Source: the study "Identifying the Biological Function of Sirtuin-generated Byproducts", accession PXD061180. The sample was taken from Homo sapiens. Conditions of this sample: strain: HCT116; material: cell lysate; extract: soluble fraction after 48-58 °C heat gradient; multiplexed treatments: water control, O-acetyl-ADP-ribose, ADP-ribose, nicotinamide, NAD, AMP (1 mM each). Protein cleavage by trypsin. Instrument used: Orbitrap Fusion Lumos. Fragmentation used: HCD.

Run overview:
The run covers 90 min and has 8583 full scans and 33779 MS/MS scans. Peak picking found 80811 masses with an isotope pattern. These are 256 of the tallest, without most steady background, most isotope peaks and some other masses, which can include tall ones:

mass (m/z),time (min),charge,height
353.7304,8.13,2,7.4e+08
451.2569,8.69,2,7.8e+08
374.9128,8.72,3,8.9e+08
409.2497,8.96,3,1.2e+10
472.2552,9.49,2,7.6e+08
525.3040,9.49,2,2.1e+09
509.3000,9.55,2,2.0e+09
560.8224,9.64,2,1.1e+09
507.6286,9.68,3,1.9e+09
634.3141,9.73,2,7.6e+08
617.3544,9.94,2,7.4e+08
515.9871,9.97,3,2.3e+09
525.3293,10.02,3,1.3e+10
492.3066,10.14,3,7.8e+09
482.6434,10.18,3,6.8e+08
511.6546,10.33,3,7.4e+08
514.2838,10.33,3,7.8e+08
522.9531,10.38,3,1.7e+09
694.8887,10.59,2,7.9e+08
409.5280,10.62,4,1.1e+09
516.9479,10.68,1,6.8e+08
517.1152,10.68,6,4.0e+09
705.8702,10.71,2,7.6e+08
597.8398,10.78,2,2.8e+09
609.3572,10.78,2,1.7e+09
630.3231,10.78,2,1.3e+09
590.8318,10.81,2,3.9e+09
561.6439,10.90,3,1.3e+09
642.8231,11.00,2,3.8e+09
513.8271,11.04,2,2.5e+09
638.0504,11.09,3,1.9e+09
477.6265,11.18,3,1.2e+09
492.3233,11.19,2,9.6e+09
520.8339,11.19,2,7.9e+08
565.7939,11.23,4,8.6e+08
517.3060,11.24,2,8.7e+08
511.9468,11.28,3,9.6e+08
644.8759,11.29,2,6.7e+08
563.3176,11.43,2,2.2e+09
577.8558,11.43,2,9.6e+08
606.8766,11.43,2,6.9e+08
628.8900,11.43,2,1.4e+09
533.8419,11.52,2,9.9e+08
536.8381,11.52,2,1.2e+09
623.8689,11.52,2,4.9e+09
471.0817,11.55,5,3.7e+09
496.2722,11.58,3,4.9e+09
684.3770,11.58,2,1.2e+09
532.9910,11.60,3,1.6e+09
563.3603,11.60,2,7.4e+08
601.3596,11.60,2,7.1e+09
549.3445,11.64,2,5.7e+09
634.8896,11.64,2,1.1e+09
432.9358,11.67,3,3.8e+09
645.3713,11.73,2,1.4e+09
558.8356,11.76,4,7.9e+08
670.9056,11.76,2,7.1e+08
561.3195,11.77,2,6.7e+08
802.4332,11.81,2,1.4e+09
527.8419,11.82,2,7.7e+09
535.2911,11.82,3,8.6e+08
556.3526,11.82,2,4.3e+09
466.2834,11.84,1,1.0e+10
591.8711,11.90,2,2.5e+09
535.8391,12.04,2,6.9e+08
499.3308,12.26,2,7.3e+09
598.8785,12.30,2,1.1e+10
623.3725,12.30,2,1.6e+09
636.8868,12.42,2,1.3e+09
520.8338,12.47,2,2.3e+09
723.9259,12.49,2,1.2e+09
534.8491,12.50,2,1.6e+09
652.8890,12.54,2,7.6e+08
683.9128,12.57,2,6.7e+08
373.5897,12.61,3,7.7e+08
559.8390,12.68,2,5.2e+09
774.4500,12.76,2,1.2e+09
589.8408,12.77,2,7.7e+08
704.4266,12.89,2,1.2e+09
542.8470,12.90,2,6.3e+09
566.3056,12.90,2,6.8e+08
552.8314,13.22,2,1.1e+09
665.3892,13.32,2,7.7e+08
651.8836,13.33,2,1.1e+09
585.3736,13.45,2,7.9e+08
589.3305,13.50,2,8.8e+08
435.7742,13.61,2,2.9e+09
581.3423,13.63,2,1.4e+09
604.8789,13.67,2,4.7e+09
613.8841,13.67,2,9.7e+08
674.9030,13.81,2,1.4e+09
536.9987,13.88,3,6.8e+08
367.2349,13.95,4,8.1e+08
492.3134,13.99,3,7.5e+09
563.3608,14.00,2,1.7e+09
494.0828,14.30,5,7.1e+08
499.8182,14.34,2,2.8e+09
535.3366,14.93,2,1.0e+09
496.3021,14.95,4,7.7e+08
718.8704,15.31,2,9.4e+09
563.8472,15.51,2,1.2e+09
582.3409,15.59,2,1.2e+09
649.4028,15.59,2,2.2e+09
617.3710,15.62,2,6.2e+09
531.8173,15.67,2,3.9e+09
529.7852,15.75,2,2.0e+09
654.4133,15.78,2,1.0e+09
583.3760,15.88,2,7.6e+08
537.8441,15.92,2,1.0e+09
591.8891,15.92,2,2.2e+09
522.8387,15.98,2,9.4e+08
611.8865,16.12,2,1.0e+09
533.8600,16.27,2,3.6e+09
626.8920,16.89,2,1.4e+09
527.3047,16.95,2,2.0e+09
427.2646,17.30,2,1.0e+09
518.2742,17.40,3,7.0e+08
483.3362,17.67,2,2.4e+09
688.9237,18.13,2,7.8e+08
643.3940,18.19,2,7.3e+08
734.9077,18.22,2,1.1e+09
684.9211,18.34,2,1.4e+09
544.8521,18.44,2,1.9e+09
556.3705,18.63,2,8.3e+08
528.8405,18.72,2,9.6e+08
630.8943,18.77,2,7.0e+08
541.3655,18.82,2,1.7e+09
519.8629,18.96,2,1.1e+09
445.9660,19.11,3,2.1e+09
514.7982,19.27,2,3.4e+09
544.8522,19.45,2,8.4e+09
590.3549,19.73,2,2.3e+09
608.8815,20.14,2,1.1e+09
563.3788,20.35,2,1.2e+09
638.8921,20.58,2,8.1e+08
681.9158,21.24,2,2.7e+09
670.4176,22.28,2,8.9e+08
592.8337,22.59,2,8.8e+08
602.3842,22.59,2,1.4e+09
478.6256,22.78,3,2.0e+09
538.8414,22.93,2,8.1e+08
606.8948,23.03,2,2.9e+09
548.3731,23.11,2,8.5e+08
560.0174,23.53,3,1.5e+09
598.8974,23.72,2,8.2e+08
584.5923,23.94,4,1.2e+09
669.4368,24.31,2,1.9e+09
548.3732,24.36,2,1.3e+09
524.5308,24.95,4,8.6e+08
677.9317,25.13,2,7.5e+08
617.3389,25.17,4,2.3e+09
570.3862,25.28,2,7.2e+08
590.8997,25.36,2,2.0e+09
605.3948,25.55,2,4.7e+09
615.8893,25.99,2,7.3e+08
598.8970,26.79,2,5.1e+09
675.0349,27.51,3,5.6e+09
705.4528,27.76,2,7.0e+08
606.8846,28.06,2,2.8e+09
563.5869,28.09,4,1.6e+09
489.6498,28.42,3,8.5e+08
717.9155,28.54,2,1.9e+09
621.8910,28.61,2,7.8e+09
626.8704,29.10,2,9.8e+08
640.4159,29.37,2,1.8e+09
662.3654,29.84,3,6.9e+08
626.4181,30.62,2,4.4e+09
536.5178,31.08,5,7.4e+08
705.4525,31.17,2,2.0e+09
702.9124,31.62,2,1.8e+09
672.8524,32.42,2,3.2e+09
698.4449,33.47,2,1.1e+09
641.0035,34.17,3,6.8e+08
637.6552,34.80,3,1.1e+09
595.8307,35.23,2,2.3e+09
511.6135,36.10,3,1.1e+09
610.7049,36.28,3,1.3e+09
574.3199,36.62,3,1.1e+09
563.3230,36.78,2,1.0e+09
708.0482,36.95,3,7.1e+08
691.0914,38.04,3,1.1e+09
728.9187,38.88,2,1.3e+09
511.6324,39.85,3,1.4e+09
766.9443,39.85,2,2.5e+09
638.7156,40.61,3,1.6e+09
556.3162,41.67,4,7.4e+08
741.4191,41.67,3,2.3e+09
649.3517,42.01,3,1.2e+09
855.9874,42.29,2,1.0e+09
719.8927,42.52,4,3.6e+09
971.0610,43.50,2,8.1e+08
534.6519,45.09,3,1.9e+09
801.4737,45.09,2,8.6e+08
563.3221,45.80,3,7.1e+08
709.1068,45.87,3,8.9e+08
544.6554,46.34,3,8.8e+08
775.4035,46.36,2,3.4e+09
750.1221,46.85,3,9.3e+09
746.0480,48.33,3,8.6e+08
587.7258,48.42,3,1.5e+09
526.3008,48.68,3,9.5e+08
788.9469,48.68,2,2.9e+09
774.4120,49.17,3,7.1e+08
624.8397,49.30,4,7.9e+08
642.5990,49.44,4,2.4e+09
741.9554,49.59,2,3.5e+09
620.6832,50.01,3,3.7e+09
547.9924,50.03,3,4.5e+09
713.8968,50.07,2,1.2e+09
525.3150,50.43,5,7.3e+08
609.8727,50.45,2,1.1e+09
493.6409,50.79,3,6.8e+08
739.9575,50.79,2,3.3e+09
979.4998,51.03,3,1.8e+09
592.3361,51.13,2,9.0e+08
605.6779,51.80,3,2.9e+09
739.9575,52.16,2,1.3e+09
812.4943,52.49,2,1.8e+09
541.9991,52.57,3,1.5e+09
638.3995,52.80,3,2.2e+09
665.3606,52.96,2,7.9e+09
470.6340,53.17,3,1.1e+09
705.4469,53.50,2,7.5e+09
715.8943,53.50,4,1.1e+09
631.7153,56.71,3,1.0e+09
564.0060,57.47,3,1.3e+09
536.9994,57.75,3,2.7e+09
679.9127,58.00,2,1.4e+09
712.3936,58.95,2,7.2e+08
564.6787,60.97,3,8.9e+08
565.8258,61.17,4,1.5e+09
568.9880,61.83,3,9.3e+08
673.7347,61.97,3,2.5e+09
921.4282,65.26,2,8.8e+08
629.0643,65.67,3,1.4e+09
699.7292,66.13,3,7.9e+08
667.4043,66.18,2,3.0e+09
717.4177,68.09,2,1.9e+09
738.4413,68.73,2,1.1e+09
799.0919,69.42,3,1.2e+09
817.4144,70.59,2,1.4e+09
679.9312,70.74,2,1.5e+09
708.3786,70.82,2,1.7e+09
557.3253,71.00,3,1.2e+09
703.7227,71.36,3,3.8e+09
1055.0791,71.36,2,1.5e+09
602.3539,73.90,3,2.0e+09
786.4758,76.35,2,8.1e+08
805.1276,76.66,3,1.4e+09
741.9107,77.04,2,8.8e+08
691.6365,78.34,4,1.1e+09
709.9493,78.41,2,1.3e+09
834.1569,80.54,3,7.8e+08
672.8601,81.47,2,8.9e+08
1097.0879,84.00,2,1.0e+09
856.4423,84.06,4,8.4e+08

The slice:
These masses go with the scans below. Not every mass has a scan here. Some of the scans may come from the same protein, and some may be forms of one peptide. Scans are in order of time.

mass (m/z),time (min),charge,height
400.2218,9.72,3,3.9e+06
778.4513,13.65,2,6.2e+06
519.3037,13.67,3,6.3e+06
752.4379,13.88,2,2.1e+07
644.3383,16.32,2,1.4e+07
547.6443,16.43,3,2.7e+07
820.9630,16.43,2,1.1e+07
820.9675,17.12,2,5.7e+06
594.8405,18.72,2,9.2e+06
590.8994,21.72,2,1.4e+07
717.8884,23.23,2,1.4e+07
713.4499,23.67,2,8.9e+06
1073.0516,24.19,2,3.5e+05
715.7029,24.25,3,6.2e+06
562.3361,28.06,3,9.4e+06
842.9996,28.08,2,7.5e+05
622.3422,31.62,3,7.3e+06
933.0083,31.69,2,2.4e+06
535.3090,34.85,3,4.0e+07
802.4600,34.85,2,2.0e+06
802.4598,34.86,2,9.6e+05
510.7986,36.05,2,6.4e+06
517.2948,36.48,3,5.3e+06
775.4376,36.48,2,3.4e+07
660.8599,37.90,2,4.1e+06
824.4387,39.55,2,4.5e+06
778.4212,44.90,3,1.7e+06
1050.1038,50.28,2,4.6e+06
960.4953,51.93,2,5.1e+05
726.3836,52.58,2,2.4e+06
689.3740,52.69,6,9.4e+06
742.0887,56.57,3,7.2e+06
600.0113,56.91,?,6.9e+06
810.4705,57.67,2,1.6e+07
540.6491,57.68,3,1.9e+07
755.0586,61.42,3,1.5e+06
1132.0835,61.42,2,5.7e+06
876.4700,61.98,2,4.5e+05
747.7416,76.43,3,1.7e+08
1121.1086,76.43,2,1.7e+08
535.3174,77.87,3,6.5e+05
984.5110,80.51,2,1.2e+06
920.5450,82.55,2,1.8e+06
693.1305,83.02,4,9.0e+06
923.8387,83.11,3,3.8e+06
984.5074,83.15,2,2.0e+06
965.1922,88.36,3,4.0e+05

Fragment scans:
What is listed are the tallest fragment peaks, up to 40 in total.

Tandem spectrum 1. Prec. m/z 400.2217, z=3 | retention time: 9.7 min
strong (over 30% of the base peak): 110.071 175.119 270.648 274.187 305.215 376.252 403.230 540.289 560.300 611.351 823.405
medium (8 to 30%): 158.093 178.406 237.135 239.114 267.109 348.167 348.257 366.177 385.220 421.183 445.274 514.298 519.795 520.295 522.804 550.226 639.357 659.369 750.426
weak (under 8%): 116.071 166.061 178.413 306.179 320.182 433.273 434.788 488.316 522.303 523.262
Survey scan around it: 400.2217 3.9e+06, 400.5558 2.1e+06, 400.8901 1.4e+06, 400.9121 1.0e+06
Assignment: (tmtpro)-AS(-h2o)DVHEVR
Reliability: uncertain, 45%
Could also be: (tmtpro)-ASD(-h2o)VHEVR (uncertain, 40%)
Protein: Pyruvate kinase PKM (PKM, P14618)
Peak identities (top candidate):
m/z 270.648: y4++
m/z 110.071: immonium H
m/z 560.300: b3
m/z 403.230: y3
m/z 274.187: y2
m/z 175.119: y1
m/z 540.289: y4
m/z 823.405: y7
m/z 376.252: b1
m/z 305.215: cleaved tag
m/z 445.274: b2
m/z 639.357: y5
m/z 267.109: internal HE
m/z 158.093: y1-NH3
m/z 348.257: a1
m/z 659.369: b4
m/z 385.220: y3-H2O
m/z 237.135: internal VH
m/z 421.183: internal S(-h2o)DVH
m/z 366.177: internal VHE
m/z 348.167: internal VHE-H2O
m/z 239.114: internal HE-CO
m/z 320.182: y5++
m/z 523.262: y4-NH3

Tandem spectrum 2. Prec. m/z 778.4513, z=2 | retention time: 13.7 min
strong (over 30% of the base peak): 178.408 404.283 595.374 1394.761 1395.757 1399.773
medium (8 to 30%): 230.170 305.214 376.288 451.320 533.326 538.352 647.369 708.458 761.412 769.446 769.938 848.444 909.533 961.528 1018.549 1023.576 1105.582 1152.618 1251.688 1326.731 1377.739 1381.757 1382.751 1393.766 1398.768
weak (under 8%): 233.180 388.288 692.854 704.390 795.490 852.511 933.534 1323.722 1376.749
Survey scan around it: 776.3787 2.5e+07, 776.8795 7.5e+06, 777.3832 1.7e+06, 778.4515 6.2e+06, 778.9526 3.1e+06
Assignment: (tmtpro)-VENGGSLGSK(tmtpro)
Reliability: secure, 99%
Protein: Pyruvate kinase PKM (PKM, P14618)
Peak identities:
m/z 404.283: b1
m/z 595.374: y3
m/z 1152.618: y9
m/z 533.326: b2
m/z 769.938: p-NH3++
m/z 1023.576: y8
m/z 451.320: y1
m/z 909.533: y7
m/z 305.214: cleaved tag
m/z 961.528: b7
m/z 376.288: a1
m/z 848.444: b6
m/z 708.458: y4
m/z 647.369: b3
m/z 1105.582: b9
m/z 538.352: y2
m/z 761.412: b5
m/z 1018.549: b8
m/z 769.446: p-H2O++
m/z 795.490: y5
m/z 852.511: y6
m/z 704.390: b4
m/z 933.534: a7

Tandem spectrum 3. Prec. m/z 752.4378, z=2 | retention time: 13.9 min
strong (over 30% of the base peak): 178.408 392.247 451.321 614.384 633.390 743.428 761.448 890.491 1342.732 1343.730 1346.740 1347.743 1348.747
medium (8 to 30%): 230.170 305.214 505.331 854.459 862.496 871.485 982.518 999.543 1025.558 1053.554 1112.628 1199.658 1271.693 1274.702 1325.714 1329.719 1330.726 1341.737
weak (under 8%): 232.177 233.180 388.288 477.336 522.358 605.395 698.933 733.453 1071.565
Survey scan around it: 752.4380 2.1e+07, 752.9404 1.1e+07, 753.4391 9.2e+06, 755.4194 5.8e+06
Assignment: (tmtpro)-SLQQEYK(tmtpro)
Reliability: secure, 99%
Protein: Focal adhesion kinase 1 (PTK2, Q05397)
Peak identities:
m/z 890.491: b5
m/z 633.390: b3
m/z 614.384: y2
m/z 451.321: y1
m/z 743.428: y3
m/z 392.247: b1
m/z 761.448: b4
m/z 1053.554: b6
m/z 871.485: y4
m/z 505.331: b2
m/z 305.214: cleaved tag
m/z 1112.628: y6
m/z 999.543: y5
m/z 1025.558: a6
m/z 982.518: y5-NH3
m/z 862.496: a5
m/z 854.459: y4-NH3
m/z 733.453: a4
m/z 605.395: a3
m/z 477.336: a2

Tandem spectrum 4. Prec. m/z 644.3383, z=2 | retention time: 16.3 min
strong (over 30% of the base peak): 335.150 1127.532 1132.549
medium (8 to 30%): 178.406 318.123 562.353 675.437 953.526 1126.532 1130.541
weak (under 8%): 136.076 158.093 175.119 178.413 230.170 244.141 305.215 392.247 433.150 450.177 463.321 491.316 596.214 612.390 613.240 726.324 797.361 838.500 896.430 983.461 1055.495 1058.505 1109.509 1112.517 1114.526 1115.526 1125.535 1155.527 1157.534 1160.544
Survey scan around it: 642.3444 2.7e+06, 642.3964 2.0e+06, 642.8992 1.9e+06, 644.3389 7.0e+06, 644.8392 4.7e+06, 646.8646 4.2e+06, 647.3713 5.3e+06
Assignment: (tmtpro)-SVALYDC(cam)R
Reliability: secure, 99%
Protein: Periodic tryptophan protein 1 homolog (PWP1, Q13610)
Peak identities:
m/z 335.150: y2
m/z 953.526: b6
m/z 562.353: b3
m/z 675.437: b4
m/z 318.123: y2-NH3
m/z 392.247: b1
m/z 175.119: y1
m/z 491.316: b2
m/z 838.500: b5
m/z 797.361: y6
m/z 136.076: immonium Y
m/z 896.430: y7
m/z 433.150: y3-NH3
m/z 305.215: cleaved tag
m/z 726.324: y5
m/z 450.177: y3
m/z 596.214: y4-NH3
m/z 158.093: y1-NH3
m/z 613.240: y4
m/z 463.321: a2

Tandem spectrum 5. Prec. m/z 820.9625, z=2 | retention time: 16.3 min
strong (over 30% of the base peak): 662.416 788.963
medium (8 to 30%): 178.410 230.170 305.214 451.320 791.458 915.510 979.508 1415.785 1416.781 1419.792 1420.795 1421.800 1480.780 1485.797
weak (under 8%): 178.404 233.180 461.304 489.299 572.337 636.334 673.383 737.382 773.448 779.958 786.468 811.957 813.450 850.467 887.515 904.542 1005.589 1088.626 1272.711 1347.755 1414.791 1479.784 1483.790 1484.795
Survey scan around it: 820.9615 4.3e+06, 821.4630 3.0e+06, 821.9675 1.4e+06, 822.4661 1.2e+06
Assignment: (tmtpro)-PSM(ox)TLEPNK(tmtpro)
Reliability: secure, 99%
Protein: CD276 antigen (CD276, Q5ZPR3)
Peak identities:
m/z 788.963: p-CH4SO++
m/z 662.416: y3
m/z 915.510: b6-CH4SO
m/z 979.508: b6
m/z 791.458: y4
m/z 451.320: y1
m/z 305.214: cleaved tag
m/z 904.542: y5
m/z 786.468: b5-CH4SO
m/z 850.467: b5
m/z 773.448: y4-H2O
m/z 489.299: b2
m/z 1005.589: y6
m/z 673.383: b4-CH4SO
m/z 737.382: b4
m/z 461.304: a2
m/z 811.957: p-H2O++
m/z 636.334: b3
m/z 887.515: y5-NH3
m/z 572.337: b3-CH4SO
m/z 1088.626: y7-CH4SO

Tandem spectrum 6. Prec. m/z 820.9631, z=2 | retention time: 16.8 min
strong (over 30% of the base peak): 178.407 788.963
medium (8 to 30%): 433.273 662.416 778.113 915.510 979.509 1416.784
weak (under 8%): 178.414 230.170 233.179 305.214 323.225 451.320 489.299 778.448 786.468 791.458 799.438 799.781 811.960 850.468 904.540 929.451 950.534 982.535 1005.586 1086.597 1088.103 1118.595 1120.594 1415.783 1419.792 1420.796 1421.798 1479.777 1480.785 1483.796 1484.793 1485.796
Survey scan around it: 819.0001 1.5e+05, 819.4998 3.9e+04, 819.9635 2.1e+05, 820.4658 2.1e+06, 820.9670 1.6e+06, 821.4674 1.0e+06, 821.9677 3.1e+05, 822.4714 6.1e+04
The same precursor as scan 5 and at about the same time. The peaks in common include scan 5's b2, b5, b6, y1, y3, y4, y5 and y6.
Assignment: (tmtpro)-PSM(ox)TLEPNK(tmtpro)
Reliability: secure, 99%
Protein: CD276 antigen (CD276, Q5ZPR3)
Peak identities:
m/z 788.963: p-CH4SO++
m/z 662.416: y3
m/z 915.510: b6-CH4SO
m/z 979.509: b6
m/z 305.214: cleaved tag
m/z 451.320: y1
m/z 786.468: b5-CH4SO
m/z 791.458: y4
m/z 811.960: p-H2O++
m/z 489.299: b2
m/z 904.540: y5
m/z 850.468: b5
m/z 1005.586: y6

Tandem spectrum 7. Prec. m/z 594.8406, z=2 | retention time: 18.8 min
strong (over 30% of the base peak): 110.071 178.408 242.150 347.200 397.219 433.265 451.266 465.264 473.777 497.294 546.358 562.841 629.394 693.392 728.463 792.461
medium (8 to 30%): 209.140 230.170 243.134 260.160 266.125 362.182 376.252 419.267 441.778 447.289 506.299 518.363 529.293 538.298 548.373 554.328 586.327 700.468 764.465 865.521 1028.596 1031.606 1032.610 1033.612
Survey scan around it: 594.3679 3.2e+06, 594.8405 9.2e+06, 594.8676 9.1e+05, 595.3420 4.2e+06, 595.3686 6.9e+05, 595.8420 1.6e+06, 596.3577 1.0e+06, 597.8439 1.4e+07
Assignment: (tmtpro)-AAVM(ox)VHQL
Reliability: secure, 99%
Protein: Catenin beta-1 (CTNNB1, P35222)
Peak identities:
m/z 110.071: immonium H
m/z 792.461: b5
m/z 693.392: b4
m/z 728.463: b5-CH4SO
m/z 546.358: b3
m/z 629.394: b4-CH4SO
m/z 562.841: p-CH4SO++
m/z 397.219: y3
m/z 465.264: b6++
m/z 242.150: y2-H2O
m/z 266.125: internal HQ
m/z 529.293: b7++
m/z 243.134: y2-NH3
m/z 447.289: b2
m/z 518.363: a3
m/z 376.252: b1
m/z 764.465: a5
m/z 260.160: y2
m/z 586.327: p-NH3++
m/z 865.521: b6-CH4SO

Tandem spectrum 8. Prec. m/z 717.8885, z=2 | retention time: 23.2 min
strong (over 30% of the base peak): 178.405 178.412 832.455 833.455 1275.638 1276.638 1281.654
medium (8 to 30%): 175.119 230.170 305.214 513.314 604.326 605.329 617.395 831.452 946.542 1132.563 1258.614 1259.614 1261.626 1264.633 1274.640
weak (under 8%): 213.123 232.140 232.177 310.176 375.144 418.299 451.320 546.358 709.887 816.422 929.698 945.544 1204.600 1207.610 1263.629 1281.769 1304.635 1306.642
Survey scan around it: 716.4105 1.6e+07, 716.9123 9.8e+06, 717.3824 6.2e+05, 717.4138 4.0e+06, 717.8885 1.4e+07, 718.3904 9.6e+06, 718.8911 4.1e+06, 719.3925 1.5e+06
Assignment: (tmtpro)-PSDNLIVC(cam)GR
Reliability: favoured, 75%
Could also be: something unlisted (outside chance, 25%)
Protein: Periodic tryptophan protein 1 homolog (PWP1, Q13610), if the peptide is right
Peak identities:
m/z 831.452: b5
m/z 175.119: y1
m/z 604.326: b3
m/z 305.214: cleaved tag
m/z 375.144: y3-NH3
m/z 232.140: y2

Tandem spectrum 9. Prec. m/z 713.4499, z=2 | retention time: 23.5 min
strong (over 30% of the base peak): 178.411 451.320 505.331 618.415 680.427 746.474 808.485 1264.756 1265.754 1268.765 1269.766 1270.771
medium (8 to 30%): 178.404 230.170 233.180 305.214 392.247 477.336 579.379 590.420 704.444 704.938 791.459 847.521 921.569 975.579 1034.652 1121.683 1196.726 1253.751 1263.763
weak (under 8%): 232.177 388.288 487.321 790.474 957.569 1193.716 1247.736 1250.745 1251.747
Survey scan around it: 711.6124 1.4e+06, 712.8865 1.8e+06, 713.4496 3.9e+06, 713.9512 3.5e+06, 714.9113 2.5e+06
Assignment: (tmtpro)-SLIQTQK(tmtpro)
Reliability: secure, 99%
Protein: Extended synaptotagmin-1 (ESYT1, Q9BSJ8)
Peak identities:
m/z 618.415: b3
m/z 746.474: b4
m/z 505.331: b2
m/z 680.427: y3
m/z 451.320: y1
m/z 808.485: y4
m/z 392.247: b1
m/z 579.379: y2
m/z 305.214: cleaved tag
m/z 847.521: b5
m/z 921.569: y5
m/z 975.579: b6
m/z 1034.652: y6
m/z 704.938: p-NH3++
m/z 791.459: y4-NH3
m/z 590.420: a3
m/z 704.444: p-H2O++
m/z 477.336: a2
m/z 487.321: b2-H2O
m/z 790.474: y4-H2O
m/z 957.569: b6-H2O

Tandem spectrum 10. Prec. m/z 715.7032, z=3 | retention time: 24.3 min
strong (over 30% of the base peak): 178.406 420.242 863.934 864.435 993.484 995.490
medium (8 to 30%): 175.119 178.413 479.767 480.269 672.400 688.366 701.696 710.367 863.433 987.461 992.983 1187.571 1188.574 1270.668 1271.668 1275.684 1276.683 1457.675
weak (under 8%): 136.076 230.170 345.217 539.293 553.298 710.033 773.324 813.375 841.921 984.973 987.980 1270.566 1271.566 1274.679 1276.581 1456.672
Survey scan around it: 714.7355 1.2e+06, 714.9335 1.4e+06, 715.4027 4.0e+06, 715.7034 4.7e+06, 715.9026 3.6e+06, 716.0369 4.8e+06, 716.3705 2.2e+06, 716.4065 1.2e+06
Assignment: (tmtpro)-DLRPGDTVTITC(cam)SSYR
Reliability: probable, 90%
Protein: CD276 antigen (CD276, Q5ZPR3)
Peak identities:
m/z 420.242: b1
m/z 1188.574: y10 iso1
m/z 1187.571: y10
m/z 480.269: b6++ iso1
m/z 479.767: b6++
m/z 863.433: y15++
m/z 175.119: y1
m/z 987.461: y8
m/z 672.400: b3-NH3
m/z 710.367: p-NH3+++ iso1
m/z 1456.672: y13
m/z 136.076: immonium Y
m/z 345.217: b3++
m/z 710.033: p-NH3+++
m/z 773.324: y6

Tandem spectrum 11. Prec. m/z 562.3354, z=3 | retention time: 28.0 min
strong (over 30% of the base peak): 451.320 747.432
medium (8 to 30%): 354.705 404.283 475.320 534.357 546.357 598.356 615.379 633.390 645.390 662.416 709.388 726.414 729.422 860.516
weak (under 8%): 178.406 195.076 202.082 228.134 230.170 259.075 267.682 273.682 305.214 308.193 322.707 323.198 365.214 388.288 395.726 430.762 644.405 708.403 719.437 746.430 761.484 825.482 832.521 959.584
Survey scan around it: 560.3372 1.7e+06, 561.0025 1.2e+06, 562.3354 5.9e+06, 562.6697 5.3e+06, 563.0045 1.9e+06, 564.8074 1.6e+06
Assignment: (tmtpro)-VAASNIVQM(ox)K(tmtpro)
Reliability: secure, 99%
Protein: Proteasome subunit beta type-2 (PSMB2, P49721)
Peak identities:
m/z 747.432: b5
m/z 451.320: y1
m/z 860.516: b6
m/z 662.416: y3-CH4SO
m/z 546.357: b3
m/z 598.356: y2
m/z 726.414: y3
m/z 475.320: b2
m/z 534.357: y2-CH4SO
m/z 633.390: b4
m/z 404.283: b1
m/z 615.379: b4-H2O
m/z 729.422: b5-H2O
m/z 709.388: y3-NH3
m/z 761.484: y4-CH4SO
m/z 959.584: b7
m/z 825.482: y4
m/z 719.437: a5
m/z 832.521: a6
m/z 305.214: cleaved tag
m/z 202.082: internal SN
m/z 228.134: internal NI
m/z 708.403: y3-H2O

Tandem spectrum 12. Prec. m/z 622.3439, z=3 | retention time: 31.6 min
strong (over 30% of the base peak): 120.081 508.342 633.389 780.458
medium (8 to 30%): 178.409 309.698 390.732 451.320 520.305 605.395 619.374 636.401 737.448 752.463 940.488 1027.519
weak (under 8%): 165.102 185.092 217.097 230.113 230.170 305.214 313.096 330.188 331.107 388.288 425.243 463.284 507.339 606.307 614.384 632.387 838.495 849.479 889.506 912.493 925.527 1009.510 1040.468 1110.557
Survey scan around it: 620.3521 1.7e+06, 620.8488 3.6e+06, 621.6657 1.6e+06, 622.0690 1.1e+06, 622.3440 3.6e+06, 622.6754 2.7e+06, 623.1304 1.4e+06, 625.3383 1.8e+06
Assignment: (tmtpro)-GTGLFC(cam)STTQGK(tmtpro)
Reliability: secure, 99%
Protein: Alpha-mannosidase 2 (MAN2A1, Q16706)
Peak identities:
m/z 633.389: b4
m/z 508.342: y2
m/z 780.458: b5
m/z 120.081: immonium F
m/z 636.401: y3
m/z 520.305: b3
m/z 451.320: y1
m/z 737.448: y4
m/z 619.374: y3-NH3
m/z 940.488: b6
m/z 605.395: a4
m/z 1027.519: b7
m/z 752.463: a5
m/z 912.493: a6
m/z 305.214: cleaved tag
m/z 838.495: y5
m/z 925.527: y6
m/z 1009.510: b7-H2O
m/z 463.284: b2
m/z 230.113: internal TQ
m/z 1110.557: b8-H2O

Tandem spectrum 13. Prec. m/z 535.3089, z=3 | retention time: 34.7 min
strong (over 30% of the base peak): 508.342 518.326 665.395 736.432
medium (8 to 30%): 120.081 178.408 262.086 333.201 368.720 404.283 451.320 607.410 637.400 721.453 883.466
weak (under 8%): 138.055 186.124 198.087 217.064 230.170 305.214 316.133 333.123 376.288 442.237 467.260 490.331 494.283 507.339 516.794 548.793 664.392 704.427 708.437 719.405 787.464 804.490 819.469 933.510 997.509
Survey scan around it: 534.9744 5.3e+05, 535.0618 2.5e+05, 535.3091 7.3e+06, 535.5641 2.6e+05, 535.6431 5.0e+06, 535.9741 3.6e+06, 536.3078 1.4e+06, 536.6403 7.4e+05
Assignment: (tmtpro)-VNFAM(ox)NVGK(tmtpro)
Reliability: secure, 99%
Protein: Pyruvate kinase PKM (PKM, P14618)
Peak identities:
m/z 508.342: y2
m/z 665.395: b3
m/z 736.432: b4
m/z 518.326: b2
m/z 120.081: immonium F
m/z 451.320: y1
m/z 607.410: y3
m/z 262.086: internal M(ox)N
m/z 404.283: b1
m/z 721.453: y4
m/z 883.466: b5
m/z 637.400: a3
m/z 997.509: b6
m/z 704.427: y4-NH3
m/z 305.214: cleaved tag
m/z 708.437: a4
m/z 819.469: b5-CH4SO
m/z 719.405: b4-NH3
m/z 333.123: internal AM(ox)N
m/z 490.331: a2
m/z 376.288: a1
m/z 933.510: b6-CH4SO
m/z 804.490: y5-CH4SO

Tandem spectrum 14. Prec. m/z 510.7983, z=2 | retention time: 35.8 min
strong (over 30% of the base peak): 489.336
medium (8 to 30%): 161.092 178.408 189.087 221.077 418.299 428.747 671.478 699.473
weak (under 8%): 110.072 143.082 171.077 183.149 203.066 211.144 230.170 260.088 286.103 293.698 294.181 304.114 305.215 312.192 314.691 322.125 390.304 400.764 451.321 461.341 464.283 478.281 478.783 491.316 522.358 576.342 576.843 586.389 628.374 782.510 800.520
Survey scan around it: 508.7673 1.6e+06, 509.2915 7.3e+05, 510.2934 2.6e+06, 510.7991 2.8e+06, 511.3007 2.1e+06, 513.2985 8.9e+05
Assignment: (tmtpro)-LAPITSD
Reliability: secure, 98%
Protein: Pyruvate kinase PKM (PKM, P14618)
Peak identities:
m/z 489.336: b2
m/z 418.299: b1
m/z 221.077: y2
m/z 699.473: b4
m/z 671.478: a4
m/z 189.087: internal TS
m/z 161.092: internal TS-CO
m/z 586.389: b3
m/z 294.181: internal PIT-H2O
m/z 390.304: a1
m/z 203.066: y2-H2O
m/z 782.510: b5-H2O
m/z 183.149: internal PI-CO
m/z 305.215: cleaved tag
m/z 171.077: internal TS-H2O
m/z 800.520: b5
m/z 322.125: y3
m/z 312.192: internal PIT
m/z 461.341: a2
m/z 304.114: y3-H2O
m/z 211.144: internal PI

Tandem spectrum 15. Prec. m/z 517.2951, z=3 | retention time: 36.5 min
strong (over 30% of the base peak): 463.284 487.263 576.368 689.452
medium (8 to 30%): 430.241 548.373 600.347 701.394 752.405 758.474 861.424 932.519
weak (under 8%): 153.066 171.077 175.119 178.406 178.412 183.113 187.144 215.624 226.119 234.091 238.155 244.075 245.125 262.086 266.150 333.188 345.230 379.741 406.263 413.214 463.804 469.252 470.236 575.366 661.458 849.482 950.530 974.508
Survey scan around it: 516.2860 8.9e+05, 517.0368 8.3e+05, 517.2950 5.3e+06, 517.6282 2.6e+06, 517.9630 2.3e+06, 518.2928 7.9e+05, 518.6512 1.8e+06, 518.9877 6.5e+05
Assignment: (tmtpro)-TGIIC(cam)TIGPASR
Reliability: secure, 99%
Protein: Pyruvate kinase PKM (PKM, P14618)
Peak identities:
m/z 576.368: b3
m/z 487.263: y5
m/z 689.452: b4
m/z 463.284: b2
m/z 701.394: y7
m/z 600.347: y6
m/z 861.424: y8
m/z 430.241: y4
m/z 548.373: a3
m/z 932.519: b6-H2O
m/z 470.236: y5-NH3
m/z 175.119: y1
m/z 950.530: b6
m/z 849.482: b5
m/z 215.624: y4++
m/z 406.263: b1
m/z 413.214: y4-NH3
m/z 661.458: a4
m/z 333.188: y3
m/z 244.075: internal C(cam)T-H2O
m/z 262.086: internal C(cam)T
m/z 234.091: internal C(cam)T-CO
m/z 469.252: y5-H2O
m/z 974.508: y9
m/z 245.125: y2-NH3
m/z 226.119: internal GPA

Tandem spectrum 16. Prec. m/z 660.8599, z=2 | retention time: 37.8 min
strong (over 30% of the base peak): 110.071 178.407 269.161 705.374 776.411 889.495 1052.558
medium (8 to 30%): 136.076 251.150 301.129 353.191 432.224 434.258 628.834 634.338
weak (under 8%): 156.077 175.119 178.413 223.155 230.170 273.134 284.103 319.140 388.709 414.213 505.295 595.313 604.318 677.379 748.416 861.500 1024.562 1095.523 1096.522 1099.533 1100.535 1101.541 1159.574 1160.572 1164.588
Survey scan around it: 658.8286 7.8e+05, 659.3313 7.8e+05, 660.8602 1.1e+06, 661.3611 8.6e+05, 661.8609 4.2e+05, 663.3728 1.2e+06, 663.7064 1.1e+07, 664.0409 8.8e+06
Assignment: (tmtpro)-EAEAAIYHL
Reliability: secure, 99%
Protein: Pyruvate kinase PKM (PKM, P14618)
Peak identities:
m/z 776.411: b5
m/z 889.495: b6
m/z 269.161: y2
m/z 110.071: immonium H
m/z 705.374: b4
m/z 1052.558: b7
m/z 136.076: immonium Y
m/z 634.338: b3
m/z 301.129: internal YH
m/z 432.224: y3
m/z 251.150: y2-H2O
m/z 434.258: b1
m/z 1024.562: a7
m/z 861.500: a6
m/z 273.134: internal YH-CO
m/z 505.295: b2
m/z 748.416: a5
m/z 414.213: y3-H2O
m/z 595.313: b8++
m/z 677.379: a4

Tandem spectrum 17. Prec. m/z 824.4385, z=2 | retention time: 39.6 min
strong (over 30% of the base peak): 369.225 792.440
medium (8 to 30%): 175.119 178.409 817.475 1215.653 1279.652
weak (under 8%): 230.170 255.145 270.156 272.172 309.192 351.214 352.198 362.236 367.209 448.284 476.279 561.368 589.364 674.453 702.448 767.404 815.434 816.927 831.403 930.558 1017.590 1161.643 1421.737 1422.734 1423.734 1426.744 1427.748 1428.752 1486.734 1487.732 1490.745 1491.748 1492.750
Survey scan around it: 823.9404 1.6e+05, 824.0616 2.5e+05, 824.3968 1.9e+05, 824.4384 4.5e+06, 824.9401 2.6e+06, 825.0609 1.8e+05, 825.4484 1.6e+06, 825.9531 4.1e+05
Assignment: (tmtpro)-GNIIDLSM(ox)DPPR
Reliability: secure, 99%
Protein: Negative elongation factor E (NELFE, P18615)
Peak identities:
m/z 369.225: y3
m/z 792.440: p-CH4SO++
m/z 1215.653: b9-CH4SO
m/z 817.475: b5
m/z 1279.652: b9
m/z 175.119: y1
m/z 589.364: b3
m/z 702.448: b4
m/z 767.404: y7-CH4SO
m/z 352.198: y3-NH3
m/z 930.558: b6
m/z 351.214: y3-H2O
m/z 476.279: b2
m/z 831.403: y7
m/z 561.368: a3
m/z 1017.590: b7
m/z 362.236: b1
m/z 255.145: y2-NH3
m/z 272.172: y2
m/z 815.434: p-H2O++
m/z 674.453: a4
m/z 448.284: a2

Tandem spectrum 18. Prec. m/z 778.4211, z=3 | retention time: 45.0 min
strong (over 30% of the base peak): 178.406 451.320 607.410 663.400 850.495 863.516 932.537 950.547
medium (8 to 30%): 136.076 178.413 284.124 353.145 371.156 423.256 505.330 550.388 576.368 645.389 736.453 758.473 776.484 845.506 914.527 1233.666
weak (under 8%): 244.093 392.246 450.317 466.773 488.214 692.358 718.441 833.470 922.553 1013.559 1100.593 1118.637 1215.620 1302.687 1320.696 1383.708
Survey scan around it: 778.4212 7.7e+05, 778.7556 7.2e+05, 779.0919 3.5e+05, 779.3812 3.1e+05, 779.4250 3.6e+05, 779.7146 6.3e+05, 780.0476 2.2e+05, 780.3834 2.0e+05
Assignment: (tmtpro)-SLASLSSPADSYNEGVK(tmtpro)
Reliability: secure, 99%
Protein: Focal adhesion kinase 1 (PTK2, Q05397)
Peak identities:
m/z 451.320: y1
m/z 607.410: y3
m/z 950.547: b7
m/z 932.537: b7-H2O
m/z 863.516: b6
m/z 663.400: b4
m/z 850.495: y5
m/z 776.484: b5
m/z 284.124: internal PAD
m/z 576.368: b3
m/z 736.453: y4
m/z 550.388: y2
m/z 645.389: b4-H2O
m/z 371.156: internal SPAD
m/z 845.506: b6-H2O
m/z 136.076: immonium Y
m/z 758.473: b5-H2O
m/z 505.330: b2
m/z 1233.666: b10
m/z 392.246: b1
m/z 692.358: y10++
m/z 1320.696: b11
m/z 1118.637: b9
m/z 718.441: y4-H2O
m/z 1302.687: b11-H2O
m/z 922.553: a7
m/z 1013.559: y6
m/z 244.093: internal NE
m/z 1383.708: y10
m/z 833.470: y5-NH3
m/z 1215.620: y8
m/z 1100.593: y7

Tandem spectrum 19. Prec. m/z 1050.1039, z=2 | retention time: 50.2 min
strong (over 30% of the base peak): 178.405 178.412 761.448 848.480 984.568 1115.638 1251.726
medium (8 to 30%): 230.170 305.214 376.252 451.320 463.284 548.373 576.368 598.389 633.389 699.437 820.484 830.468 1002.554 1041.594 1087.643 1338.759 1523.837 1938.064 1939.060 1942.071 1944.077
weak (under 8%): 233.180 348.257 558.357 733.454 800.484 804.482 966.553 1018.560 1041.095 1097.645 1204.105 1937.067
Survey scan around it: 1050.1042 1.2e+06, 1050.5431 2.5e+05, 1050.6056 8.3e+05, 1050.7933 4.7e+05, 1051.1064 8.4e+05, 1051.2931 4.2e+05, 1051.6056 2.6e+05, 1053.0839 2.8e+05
Assignment: (tmtpro)-ASIGQSPGLPSTTFK(tmtpro)
Reliability: secure, 99%
Protein: Regulation of nuclear pre-mRNA domain-containing protein 2 (RPRD2, Q5VT52)
Peak identities:
m/z 984.568: y6
m/z 1251.726: y9
m/z 848.480: b6
m/z 1115.638: b9
m/z 761.448: b5
m/z 451.320: y1
m/z 376.252: b1
m/z 463.284: b2
m/z 576.368: b3
m/z 1338.759: y10
m/z 1087.643: a9
m/z 1002.554: b8
m/z 699.437: y3
m/z 633.389: b4
m/z 598.389: y2
m/z 1523.837: y12
m/z 548.373: a3
m/z 305.214: cleaved tag
m/z 830.468: b6-H2O
m/z 1041.594: p-NH3++
m/z 820.484: a6
m/z 800.484: y4
m/z 733.454: a5
m/z 1097.645: y7
m/z 348.257: a1
m/z 1041.095: p-H2O++
m/z 966.553: y6-H2O
m/z 558.357: b3-H2O

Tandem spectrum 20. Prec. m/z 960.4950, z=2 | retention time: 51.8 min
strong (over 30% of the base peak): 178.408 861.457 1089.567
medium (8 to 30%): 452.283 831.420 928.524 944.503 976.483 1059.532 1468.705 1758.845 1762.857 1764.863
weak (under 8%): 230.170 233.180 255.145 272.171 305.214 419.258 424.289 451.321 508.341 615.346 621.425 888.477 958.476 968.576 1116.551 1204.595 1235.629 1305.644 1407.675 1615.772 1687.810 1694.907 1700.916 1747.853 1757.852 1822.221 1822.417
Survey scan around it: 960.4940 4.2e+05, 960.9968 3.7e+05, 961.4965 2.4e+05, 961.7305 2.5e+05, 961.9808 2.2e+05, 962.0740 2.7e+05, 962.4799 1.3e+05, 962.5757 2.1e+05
Assignment: (tmtpro)-FYTDLN(deam)GYQIQPR
Reliability: secure, 99%
Protein: Alpha-mannosidase 2 (MAN2A1, Q16706)
Peak identities:
m/z 861.457: y7
m/z 1089.567: y9
m/z 976.483: y8
m/z 831.420: b4
m/z 452.283: b1
m/z 1468.705: y12
m/z 1059.532: b6
m/z 944.503: b5
m/z 272.171: y2
m/z 1116.551: b7
m/z 424.289: a1
m/z 1305.644: y11
m/z 615.346: b2
m/z 255.145: y2-NH3
m/z 305.214: cleaved tag
m/z 1407.675: b9
m/z 1204.595: y10

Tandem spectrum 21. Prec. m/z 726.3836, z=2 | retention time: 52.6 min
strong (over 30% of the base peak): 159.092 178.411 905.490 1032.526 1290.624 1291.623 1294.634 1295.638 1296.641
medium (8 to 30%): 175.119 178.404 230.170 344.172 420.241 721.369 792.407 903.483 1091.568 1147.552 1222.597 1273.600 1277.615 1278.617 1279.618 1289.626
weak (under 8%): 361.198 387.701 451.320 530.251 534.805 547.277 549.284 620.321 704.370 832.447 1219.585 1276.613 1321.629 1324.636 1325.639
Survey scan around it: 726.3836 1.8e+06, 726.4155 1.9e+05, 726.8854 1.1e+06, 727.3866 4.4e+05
Assignment: (tmtpro)-DEATALWWR
Reliability: secure, 99%
Protein: Fanconi anemia group G protein (FANCG, O15287)
Peak identities:
m/z 1032.526: y8
m/z 905.490: b6
m/z 159.092: immonium W
m/z 792.407: b5
m/z 175.119: y1
m/z 903.483: y7
m/z 344.172: y2-NH3
m/z 420.241: b1
m/z 1091.568: b7
m/z 721.369: b4
m/z 620.321: b3
m/z 361.198: y2
m/z 549.284: b2
m/z 530.251: y3-NH3
m/z 547.277: y3
m/z 832.447: y6

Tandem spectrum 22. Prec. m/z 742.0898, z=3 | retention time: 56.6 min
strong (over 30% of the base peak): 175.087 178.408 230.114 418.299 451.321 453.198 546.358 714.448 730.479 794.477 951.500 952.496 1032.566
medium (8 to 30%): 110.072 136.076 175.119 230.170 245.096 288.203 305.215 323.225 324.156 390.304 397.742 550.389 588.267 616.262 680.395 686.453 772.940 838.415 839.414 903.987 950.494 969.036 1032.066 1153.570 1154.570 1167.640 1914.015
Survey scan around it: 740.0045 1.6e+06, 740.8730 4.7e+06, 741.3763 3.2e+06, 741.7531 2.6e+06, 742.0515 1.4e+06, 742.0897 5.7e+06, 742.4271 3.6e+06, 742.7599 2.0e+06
Assignment: (tmtpro)-IQPAPPEEYVPM(ox)VK(tmtpro) at M+2
Reliability: favoured, 75%
Could also be: something unlisted (outside chance, 25%)
Protein: Focal adhesion kinase 1 (PTK2, Q05397), if the peptide is right
Peak identities:
m/z 714.448: b4
m/z 453.198: internal PPEE
m/z 730.479: y4-CH4SO
m/z 451.321: y1
m/z 794.477: y4
m/z 546.358: b2
m/z 418.299: b1
m/z 397.742: y4++
m/z 550.389: y2
m/z 136.076: immonium Y
m/z 616.262: internal PPEEY
m/z 686.453: a4
m/z 680.395: y3-NH3
m/z 305.215: cleaved tag
m/z 1167.640: y7-H2O
m/z 390.304: a1
m/z 324.156: internal PPE

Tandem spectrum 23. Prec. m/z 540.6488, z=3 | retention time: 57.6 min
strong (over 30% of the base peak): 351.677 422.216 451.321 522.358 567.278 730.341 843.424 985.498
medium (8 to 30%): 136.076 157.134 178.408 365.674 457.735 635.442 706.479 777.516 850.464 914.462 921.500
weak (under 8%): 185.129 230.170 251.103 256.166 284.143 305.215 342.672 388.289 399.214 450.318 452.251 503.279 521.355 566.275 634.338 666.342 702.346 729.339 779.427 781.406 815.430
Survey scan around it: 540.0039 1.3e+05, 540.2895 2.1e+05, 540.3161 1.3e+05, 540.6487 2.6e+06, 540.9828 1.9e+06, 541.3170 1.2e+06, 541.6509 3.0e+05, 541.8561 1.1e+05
Assignment: (tmtpro)-M(ox)DYLAALAK(tmtpro)
Reliability: secure, 99%
Protein: Proteasome subunit beta type-2 (PSMB2, P49721)
Peak identities:
m/z 522.358: y2
m/z 730.341: b3
m/z 451.321: y1
m/z 567.278: b2
m/z 843.424: b4
m/z 985.498: b6
m/z 136.076: immonium Y
m/z 635.442: y3
m/z 914.462: b5
m/z 706.479: y4
m/z 157.134: internal LA-CO
m/z 777.516: y5
m/z 921.500: b6-CH4SO
m/z 850.464: b5-CH4SO
m/z 779.427: b4-CH4SO
m/z 666.342: b3-CH4SO
m/z 452.251: b1
m/z 503.279: b2-CH4SO
m/z 185.129: internal LA
m/z 305.215: cleaved tag
m/z 702.346: a3
m/z 815.430: a4
m/z 256.166: internal LAA

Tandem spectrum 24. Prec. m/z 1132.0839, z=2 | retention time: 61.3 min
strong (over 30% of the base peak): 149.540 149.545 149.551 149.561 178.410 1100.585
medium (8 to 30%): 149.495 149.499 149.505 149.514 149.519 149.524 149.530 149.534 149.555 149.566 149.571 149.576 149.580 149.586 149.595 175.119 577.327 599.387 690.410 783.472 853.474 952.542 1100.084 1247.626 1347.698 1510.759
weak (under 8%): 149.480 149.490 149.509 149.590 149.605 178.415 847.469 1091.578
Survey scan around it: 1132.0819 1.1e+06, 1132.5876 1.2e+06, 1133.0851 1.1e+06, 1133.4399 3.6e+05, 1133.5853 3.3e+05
Assignment: (tmtpro)-GNTLYVYGEDM(ox)TPTLLR
Reliability: probable, 90%
Protein: Negative elongation factor E (NELFE, P18615)
Peak identities:
m/z 853.474: b5
m/z 690.410: b4
m/z 599.387: y5
m/z 1100.084: p-CH4SO++
m/z 952.542: b6
m/z 783.472: y7-CH4SO
m/z 577.327: b3
m/z 1247.626: y11-CH4SO
m/z 175.119: y1
m/z 847.469: y7

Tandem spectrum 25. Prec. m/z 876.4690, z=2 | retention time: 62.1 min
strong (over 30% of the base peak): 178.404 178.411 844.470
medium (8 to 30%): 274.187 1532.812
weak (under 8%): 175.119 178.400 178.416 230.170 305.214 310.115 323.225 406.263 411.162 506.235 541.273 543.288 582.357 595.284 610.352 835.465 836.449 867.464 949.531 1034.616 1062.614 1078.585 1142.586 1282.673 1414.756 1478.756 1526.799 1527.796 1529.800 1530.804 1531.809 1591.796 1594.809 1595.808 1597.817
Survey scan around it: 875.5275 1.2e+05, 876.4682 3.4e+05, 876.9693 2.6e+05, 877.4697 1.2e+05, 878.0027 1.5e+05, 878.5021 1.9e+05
Assignment: (tmtpro)-TGFPEIIM(ox)PGDVR
Reliability: secure, 99%
Protein: Dedicator of cytokinesis protein 1 (DOCK1, Q14185)
Peak identities:
m/z 844.470: p-CH4SO++
m/z 274.187: y2
m/z 610.352: b3
m/z 1078.585: y10-CH4SO
m/z 1414.756: b11-CH4SO
m/z 175.119: y1
m/z 582.357: a3
m/z 1062.614: b7
m/z 1142.586: y10
m/z 949.531: b6
m/z 836.449: b5
m/z 1034.616: a7
m/z 406.263: b1
m/z 305.214: cleaved tag
m/z 1478.756: b11
m/z 867.464: p-H2O++
m/z 1282.673: y12-CH4SO
m/z 543.288: y5

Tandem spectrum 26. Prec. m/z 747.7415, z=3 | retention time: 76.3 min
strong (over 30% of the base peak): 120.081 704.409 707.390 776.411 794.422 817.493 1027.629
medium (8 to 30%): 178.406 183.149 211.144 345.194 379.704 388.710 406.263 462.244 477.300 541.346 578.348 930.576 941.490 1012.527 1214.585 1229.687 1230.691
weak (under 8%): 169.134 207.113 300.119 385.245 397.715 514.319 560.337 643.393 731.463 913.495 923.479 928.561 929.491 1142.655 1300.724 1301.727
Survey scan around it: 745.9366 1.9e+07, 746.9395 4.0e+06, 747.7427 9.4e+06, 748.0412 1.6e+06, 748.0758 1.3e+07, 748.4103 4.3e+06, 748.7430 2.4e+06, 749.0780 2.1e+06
Assignment: (tmtpro)-TATESFASDPILYRPVAV
Reliability: secure, 99%
Protein: Pyruvate kinase PKM (PKM, P14618)
Peak identities:
m/z 1027.629: y9
m/z 120.081: immonium F
m/z 776.411: b5-H2O
m/z 794.422: b5
m/z 817.493: y7
m/z 707.390: b4
m/z 704.409: y6
m/z 183.149: internal PI-CO
m/z 1214.585: b9
m/z 578.348: b3
m/z 930.576: y8
m/z 477.300: b2
m/z 1230.691: y11 iso1
m/z 541.346: y5
m/z 1229.687: y11
m/z 941.490: b6
m/z 211.144: internal PI
m/z 406.263: b1
m/z 1012.527: b7
m/z 1142.655: y10
m/z 643.393: internal PILYR
m/z 560.337: b3-H2O
m/z 385.245: y4
m/z 1301.727: y12 iso1
m/z 923.479: b6-H2O
m/z 1300.724: y12
m/z 300.119: internal SDP
m/z 514.319: y9++
m/z 913.495: a6

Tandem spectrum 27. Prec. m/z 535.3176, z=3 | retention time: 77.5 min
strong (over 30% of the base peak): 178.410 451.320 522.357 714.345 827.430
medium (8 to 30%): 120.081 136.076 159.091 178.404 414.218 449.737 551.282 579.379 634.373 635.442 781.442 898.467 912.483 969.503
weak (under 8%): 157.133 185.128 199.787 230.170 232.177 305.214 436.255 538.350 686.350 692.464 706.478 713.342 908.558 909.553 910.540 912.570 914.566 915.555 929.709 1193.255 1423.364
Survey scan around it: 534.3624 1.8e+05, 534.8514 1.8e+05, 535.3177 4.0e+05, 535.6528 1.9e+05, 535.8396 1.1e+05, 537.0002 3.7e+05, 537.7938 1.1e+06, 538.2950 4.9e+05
Against scan 23, the neutral mass is about 15.99 Da lighter. The peaks in common include scan 23's y1, y2, y3 and y4. Shifted by that mass: that scan's b1 to 436.255, b2 to 551.282, b3 to 714.345, b4 to 827.430, b5 to 898.467.
Assignment: (tmtpro)-MDYLAALAK(tmtpro)
Reliability: secure, 99%
Protein: Proteasome subunit beta type-2 (PSMB2, P49721)
Peak identities:
m/z 714.345: b3
m/z 522.357: y2
m/z 451.320: y1
m/z 827.430: b4
m/z 898.467: b5
m/z 969.503: b6
m/z 551.282: b2
m/z 635.442: y3
m/z 136.076: immonium Y
m/z 157.133: internal LA-CO
m/z 305.214: cleaved tag
m/z 185.128: internal LA
m/z 706.478: y4
m/z 686.350: a3
m/z 436.255: b1

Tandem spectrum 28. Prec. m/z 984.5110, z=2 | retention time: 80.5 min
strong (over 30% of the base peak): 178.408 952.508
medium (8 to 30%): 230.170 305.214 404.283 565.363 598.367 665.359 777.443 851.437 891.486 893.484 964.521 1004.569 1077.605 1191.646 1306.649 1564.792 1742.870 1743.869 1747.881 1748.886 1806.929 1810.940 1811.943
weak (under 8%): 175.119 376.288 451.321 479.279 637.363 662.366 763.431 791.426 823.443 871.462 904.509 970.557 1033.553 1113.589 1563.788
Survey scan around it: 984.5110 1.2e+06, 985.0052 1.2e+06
Assignment: (tmtpro)-FD(-h2o)EILEASDGIM(ox)VAR
Reliability: outside chance, 20%
Could also be: (tmtpro)-FDE(-h2o)ILEASDGIM(ox)VAR (outside chance, 15%); something unlisted (favoured, 65%)
Protein: Pyruvate kinase PKM (PKM, P14618), if the peptide is right
Peak identities (top candidate):
m/z 952.508: p-CH4SO++
m/z 598.367: y6-CH4SO
m/z 1306.649: b9
m/z 305.214: cleaved tag
m/z 1033.553: b6
m/z 791.426: b4
m/z 662.366: y6
m/z 175.119: y1
m/z 871.462: y9-CH4SO
m/z 763.431: a4
m/z 904.509: b5
m/z 1113.589: y11-CH4SO

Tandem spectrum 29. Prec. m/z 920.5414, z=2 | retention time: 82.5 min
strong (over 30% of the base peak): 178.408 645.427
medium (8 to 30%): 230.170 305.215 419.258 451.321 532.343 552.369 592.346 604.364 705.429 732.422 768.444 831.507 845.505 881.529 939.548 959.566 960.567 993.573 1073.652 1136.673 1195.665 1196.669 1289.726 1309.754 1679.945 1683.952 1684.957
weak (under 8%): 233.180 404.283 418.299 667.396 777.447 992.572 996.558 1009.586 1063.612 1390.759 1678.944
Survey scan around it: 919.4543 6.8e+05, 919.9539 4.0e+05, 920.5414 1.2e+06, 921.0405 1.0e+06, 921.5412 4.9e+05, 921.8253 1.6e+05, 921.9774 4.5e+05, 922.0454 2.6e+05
Assignment: (tmtpro)-NLIWQLTDTK(tmtpro)
Reliability: secure, 99%
Protein: CD276 antigen (CD276, Q5ZPR3)
Peak identities:
m/z 645.427: b3
m/z 532.343: b2
m/z 451.321: y1
m/z 552.369: y2
m/z 419.258: b1
m/z 960.567: b5 iso1
m/z 881.529: y5
m/z 1195.665: y7
m/z 959.566: b5
m/z 831.507: b4
m/z 305.215: cleaved tag
m/z 768.444: y4
m/z 667.396: y3
m/z 1009.586: y6

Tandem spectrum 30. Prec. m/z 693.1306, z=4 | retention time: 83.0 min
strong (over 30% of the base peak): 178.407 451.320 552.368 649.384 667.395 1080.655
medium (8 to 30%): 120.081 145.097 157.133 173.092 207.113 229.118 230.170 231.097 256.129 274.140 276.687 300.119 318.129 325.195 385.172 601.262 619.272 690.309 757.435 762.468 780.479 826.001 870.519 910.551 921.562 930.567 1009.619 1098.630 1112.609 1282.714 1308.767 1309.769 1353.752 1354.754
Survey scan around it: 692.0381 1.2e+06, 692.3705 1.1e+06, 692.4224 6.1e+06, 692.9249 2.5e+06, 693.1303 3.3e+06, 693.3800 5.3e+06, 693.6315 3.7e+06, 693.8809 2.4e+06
Assignment: TATESFASDPILYRPVAVALDTK(tmtpro)
Reliability: probable, 90%
Protein: Pyruvate kinase PKM (PKM, P14618)
Peak identities:
m/z 451.320: y1
m/z 667.395: y3
m/z 552.368: y2
m/z 649.384: y3-H2O
m/z 145.097: a2
m/z 921.562: y14-H2O++
m/z 173.092: b2
m/z 231.097: internal TE
m/z 780.479: y4
m/z 276.687: y2++
m/z 120.081: immonium F
m/z 325.195: y3-H2O++
m/z 762.468: y4-H2O
m/z 300.119: internal SDP
m/z 256.129: b3-H2O
m/z 229.118: internal LD
m/z 690.309: b7-H2O
m/z 930.567: y14++
m/z 619.272: b6-H2O
m/z 318.129: internal TES
m/z 385.172: b4-H2O
m/z 274.140: b3

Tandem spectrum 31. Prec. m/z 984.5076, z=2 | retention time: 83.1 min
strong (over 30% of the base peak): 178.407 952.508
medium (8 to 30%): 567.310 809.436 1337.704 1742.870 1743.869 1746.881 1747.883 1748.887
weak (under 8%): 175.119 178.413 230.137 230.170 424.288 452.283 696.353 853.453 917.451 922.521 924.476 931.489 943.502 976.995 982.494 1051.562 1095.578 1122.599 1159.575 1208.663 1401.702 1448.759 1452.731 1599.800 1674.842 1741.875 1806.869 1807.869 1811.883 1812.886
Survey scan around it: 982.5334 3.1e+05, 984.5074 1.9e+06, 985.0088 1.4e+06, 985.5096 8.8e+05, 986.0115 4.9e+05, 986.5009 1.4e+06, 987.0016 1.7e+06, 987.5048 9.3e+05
Assignment: (tmtpro)-FDEILEASD(-h2o)GIM(ox)VAR
Reliability: uncertain, 55%
Could also be: (tmtpro)-FDEILEAS(-h2o)DGIM(ox)VAR (outside chance, 30%); something unlisted (outside chance, 15%)
Protein: Pyruvate kinase PKM (PKM, P14618)
Peak identities (top candidate):
m/z 952.508: p-CH4SO++
m/z 1337.704: y13-CH4SO
m/z 567.310: b2
m/z 809.436: b4
m/z 696.353: b3
m/z 1051.562: b6
m/z 1095.578: y11-CH4SO
m/z 853.453: y9-CH4SO
m/z 922.521: b5
m/z 1452.731: y14-CH4SO
m/z 1208.663: y12-CH4SO
m/z 452.283: b1
m/z 1122.599: b7
m/z 175.119: y1
m/z 982.494: y10-CH4SO
m/z 1401.702: y13
m/z 917.451: y9
m/z 424.288: a1
m/z 1159.575: y11

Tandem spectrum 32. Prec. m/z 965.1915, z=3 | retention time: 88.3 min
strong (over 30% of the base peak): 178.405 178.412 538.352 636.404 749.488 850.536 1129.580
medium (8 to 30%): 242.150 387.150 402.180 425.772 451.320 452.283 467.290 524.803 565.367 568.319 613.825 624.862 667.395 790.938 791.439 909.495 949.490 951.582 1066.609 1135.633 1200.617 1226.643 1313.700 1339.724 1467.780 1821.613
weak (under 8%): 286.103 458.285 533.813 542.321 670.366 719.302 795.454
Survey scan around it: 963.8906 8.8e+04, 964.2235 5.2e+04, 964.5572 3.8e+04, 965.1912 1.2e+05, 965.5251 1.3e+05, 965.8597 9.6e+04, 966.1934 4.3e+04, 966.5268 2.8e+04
Assignment: (tmtpro)-FLAITTDC(cam)LQILAYGNQESK(tmtpro)
Reliability: favoured, 65%
Could also be: (tmtpro)-FLAITTDC(cam)LQLLAYGNQESK(tmtpro) (outside chance, 35%)
Protein: Catenin beta-1 (CTNNB1, P35222) (or a close relative)
Peak identities (top candidate):
m/z 749.488: b4
m/z 636.404: b3
m/z 538.352: y2
m/z 1129.580: y7
m/z 850.536: b5
m/z 1066.609: b7
m/z 1200.617: y8
m/z 667.395: y3
m/z 1226.643: b8
m/z 451.320: y1
m/z 1339.724: b9
m/z 1467.780: b10
m/z 1313.700: y9
m/z 565.367: b2
m/z 909.495: y5
m/z 949.490: y6-NH3
m/z 242.150: internal LQ
m/z 951.582: b6
m/z 452.283: b1
m/z 402.180: internal C(cam)LQ
m/z 795.454: y4

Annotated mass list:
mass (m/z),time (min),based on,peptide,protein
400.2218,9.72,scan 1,(tmtpro)-AS(-h2o)DVHEVR (site uncertain),PKM
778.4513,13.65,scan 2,(tmtpro)-VENGGSLGSK(tmtpro),PKM
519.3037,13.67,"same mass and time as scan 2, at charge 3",(tmtpro)-VENGGSLGSK(tmtpro),PKM
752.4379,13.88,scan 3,(tmtpro)-SLQQEYK(tmtpro),PTK2
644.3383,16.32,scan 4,(tmtpro)-SVALYDC(cam)R,PWP1
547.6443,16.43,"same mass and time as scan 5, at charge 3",(tmtpro)-PSM(ox)TLEPNK(tmtpro),CD276
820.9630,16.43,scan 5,(tmtpro)-PSM(ox)TLEPNK(tmtpro),CD276
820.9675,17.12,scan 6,(tmtpro)-PSM(ox)TLEPNK(tmtpro),CD276
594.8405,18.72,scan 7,(tmtpro)-AAVM(ox)VHQL,CTNNB1
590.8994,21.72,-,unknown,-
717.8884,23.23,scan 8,(tmtpro)-PSDNLIVC(cam)GR (uncertain),"PWP1, if the peptide is right"
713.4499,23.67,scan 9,(tmtpro)-SLIQTQK(tmtpro),ESYT1
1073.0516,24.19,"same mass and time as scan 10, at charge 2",(tmtpro)-DLRPGDTVTITC(cam)SSYR,CD276
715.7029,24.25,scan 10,(tmtpro)-DLRPGDTVTITC(cam)SSYR,CD276
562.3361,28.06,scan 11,(tmtpro)-VAASNIVQM(ox)K(tmtpro),PSMB2
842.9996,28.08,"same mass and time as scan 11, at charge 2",(tmtpro)-VAASNIVQM(ox)K(tmtpro),PSMB2
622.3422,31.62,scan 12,(tmtpro)-GTGLFC(cam)STTQGK(tmtpro),MAN2A1
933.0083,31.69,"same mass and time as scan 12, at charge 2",(tmtpro)-GTGLFC(cam)STTQGK(tmtpro),MAN2A1
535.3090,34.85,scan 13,(tmtpro)-VNFAM(ox)NVGK(tmtpro),PKM
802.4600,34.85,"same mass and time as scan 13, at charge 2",(tmtpro)-VNFAM(ox)NVGK(tmtpro),PKM
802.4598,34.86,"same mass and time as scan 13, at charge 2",(tmtpro)-VNFAM(ox)NVGK(tmtpro),PKM
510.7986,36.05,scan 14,(tmtpro)-LAPITSD,PKM
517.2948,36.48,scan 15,(tmtpro)-TGIIC(cam)TIGPASR,PKM
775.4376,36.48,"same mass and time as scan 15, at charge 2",(tmtpro)-TGIIC(cam)TIGPASR,PKM
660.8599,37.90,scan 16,(tmtpro)-EAEAAIYHL,PKM
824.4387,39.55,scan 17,(tmtpro)-GNIIDLSM(ox)DPPR,NELFE
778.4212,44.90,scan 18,(tmtpro)-SLASLSSPADSYNEGVK(tmtpro),PTK2
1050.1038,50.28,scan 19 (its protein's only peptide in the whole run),(tmtpro)-ASIGQSPGLPSTTFK(tmtpro),RPRD2 (rests on one peptide)
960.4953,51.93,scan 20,(tmtpro)-FYTDLN(deam)GYQIQPR,MAN2A1
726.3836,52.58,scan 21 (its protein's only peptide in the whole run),(tmtpro)-DEATALWWR,FANCG (rests on one peptide)
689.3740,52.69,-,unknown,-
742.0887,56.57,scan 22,(tmtpro)-IQPAPPEEYVPM(ox)VK(tmtpro) at M+2 (uncertain),"PTK2, if the peptide is right"
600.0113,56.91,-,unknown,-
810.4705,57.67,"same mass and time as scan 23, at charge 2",(tmtpro)-M(ox)DYLAALAK(tmtpro),PSMB2
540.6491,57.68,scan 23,(tmtpro)-M(ox)DYLAALAK(tmtpro),PSMB2
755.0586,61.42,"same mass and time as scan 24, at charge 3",(tmtpro)-GNTLYVYGEDM(ox)TPTLLR,NELFE
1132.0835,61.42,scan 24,(tmtpro)-GNTLYVYGEDM(ox)TPTLLR,NELFE
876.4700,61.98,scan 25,(tmtpro)-TGFPEIIM(ox)PGDVR,DOCK1
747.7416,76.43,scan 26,(tmtpro)-TATESFASDPILYRPVAV,PKM
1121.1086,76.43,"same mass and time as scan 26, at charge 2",(tmtpro)-TATESFASDPILYRPVAV,PKM
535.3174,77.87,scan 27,(tmtpro)-MDYLAALAK(tmtpro),PSMB2
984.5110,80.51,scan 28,(tmtpro)-FD(-h2o)EILEASDGIM(ox)VAR (only a guess),"PKM, if the peptide is right"
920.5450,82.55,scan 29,(tmtpro)-NLIWQLTDTK(tmtpro),CD276
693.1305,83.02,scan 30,TATESFASDPILYRPVAVALDTK(tmtpro),PKM
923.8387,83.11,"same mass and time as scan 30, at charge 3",TATESFASDPILYRPVAVALDTK(tmtpro),PKM
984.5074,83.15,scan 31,(tmtpro)-FDEILEASD(-h2o)GIM(ox)VAR (site uncertain),PKM
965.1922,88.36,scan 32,(tmtpro)-FLAITTDC(cam)LQILAYGNQESK(tmtpro) (I or L uncertain),CTNNB1 (or a close relative)

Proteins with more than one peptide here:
- Scans 1, 2, 13, 14, 15, 16, 26, 30 and 31: 9 peptides of Pyruvate kinase PKM (PKM, P14618). These scans cover residues 45-56, 93-115, 197-206, 248-255, 280-294, 384-392, 401-407 and 490-498 of its 531 residues. Scan 28 may belong here too.
- Scans 3 and 18: 2 peptides of Focal adhesion kinase 1 (PTK2, Q05397). These scans cover residues 887-903 and 1011-1017 of its 1052 residues. Scan 22 may belong here too.
- Scans 5, 6, 10 and 29: 3 peptides of CD276 antigen (CD276, Q5ZPR3). These scans cover residues 64-73, 145-153 and 372-387 of its 534 residues.
- Scans 7 and 32: 2 peptides of Catenin beta-1 (CTNNB1, P35222). These scans cover residues 171-178 and 293-312 of its 781 residues. 1 of the peptides could also come from a close relative.
- Scans 11, 23 and 27: 2 peptides of Proteasome subunit beta type-2 (PSMB2, P49721). These scans cover residues 20-29 and 118-126 of its 201 residues.
- Scans 12 and 20: 2 peptides of Alpha-mannosidase 2 (MAN2A1, Q16706). These scans cover residues 892-904 and 1083-1094 of its 1144 residues.
- Scans 17 and 24: 2 peptides of Negative elongation factor E (NELFE, P18615). These scans cover residues 261-277 and 284-295 of its 380 residues.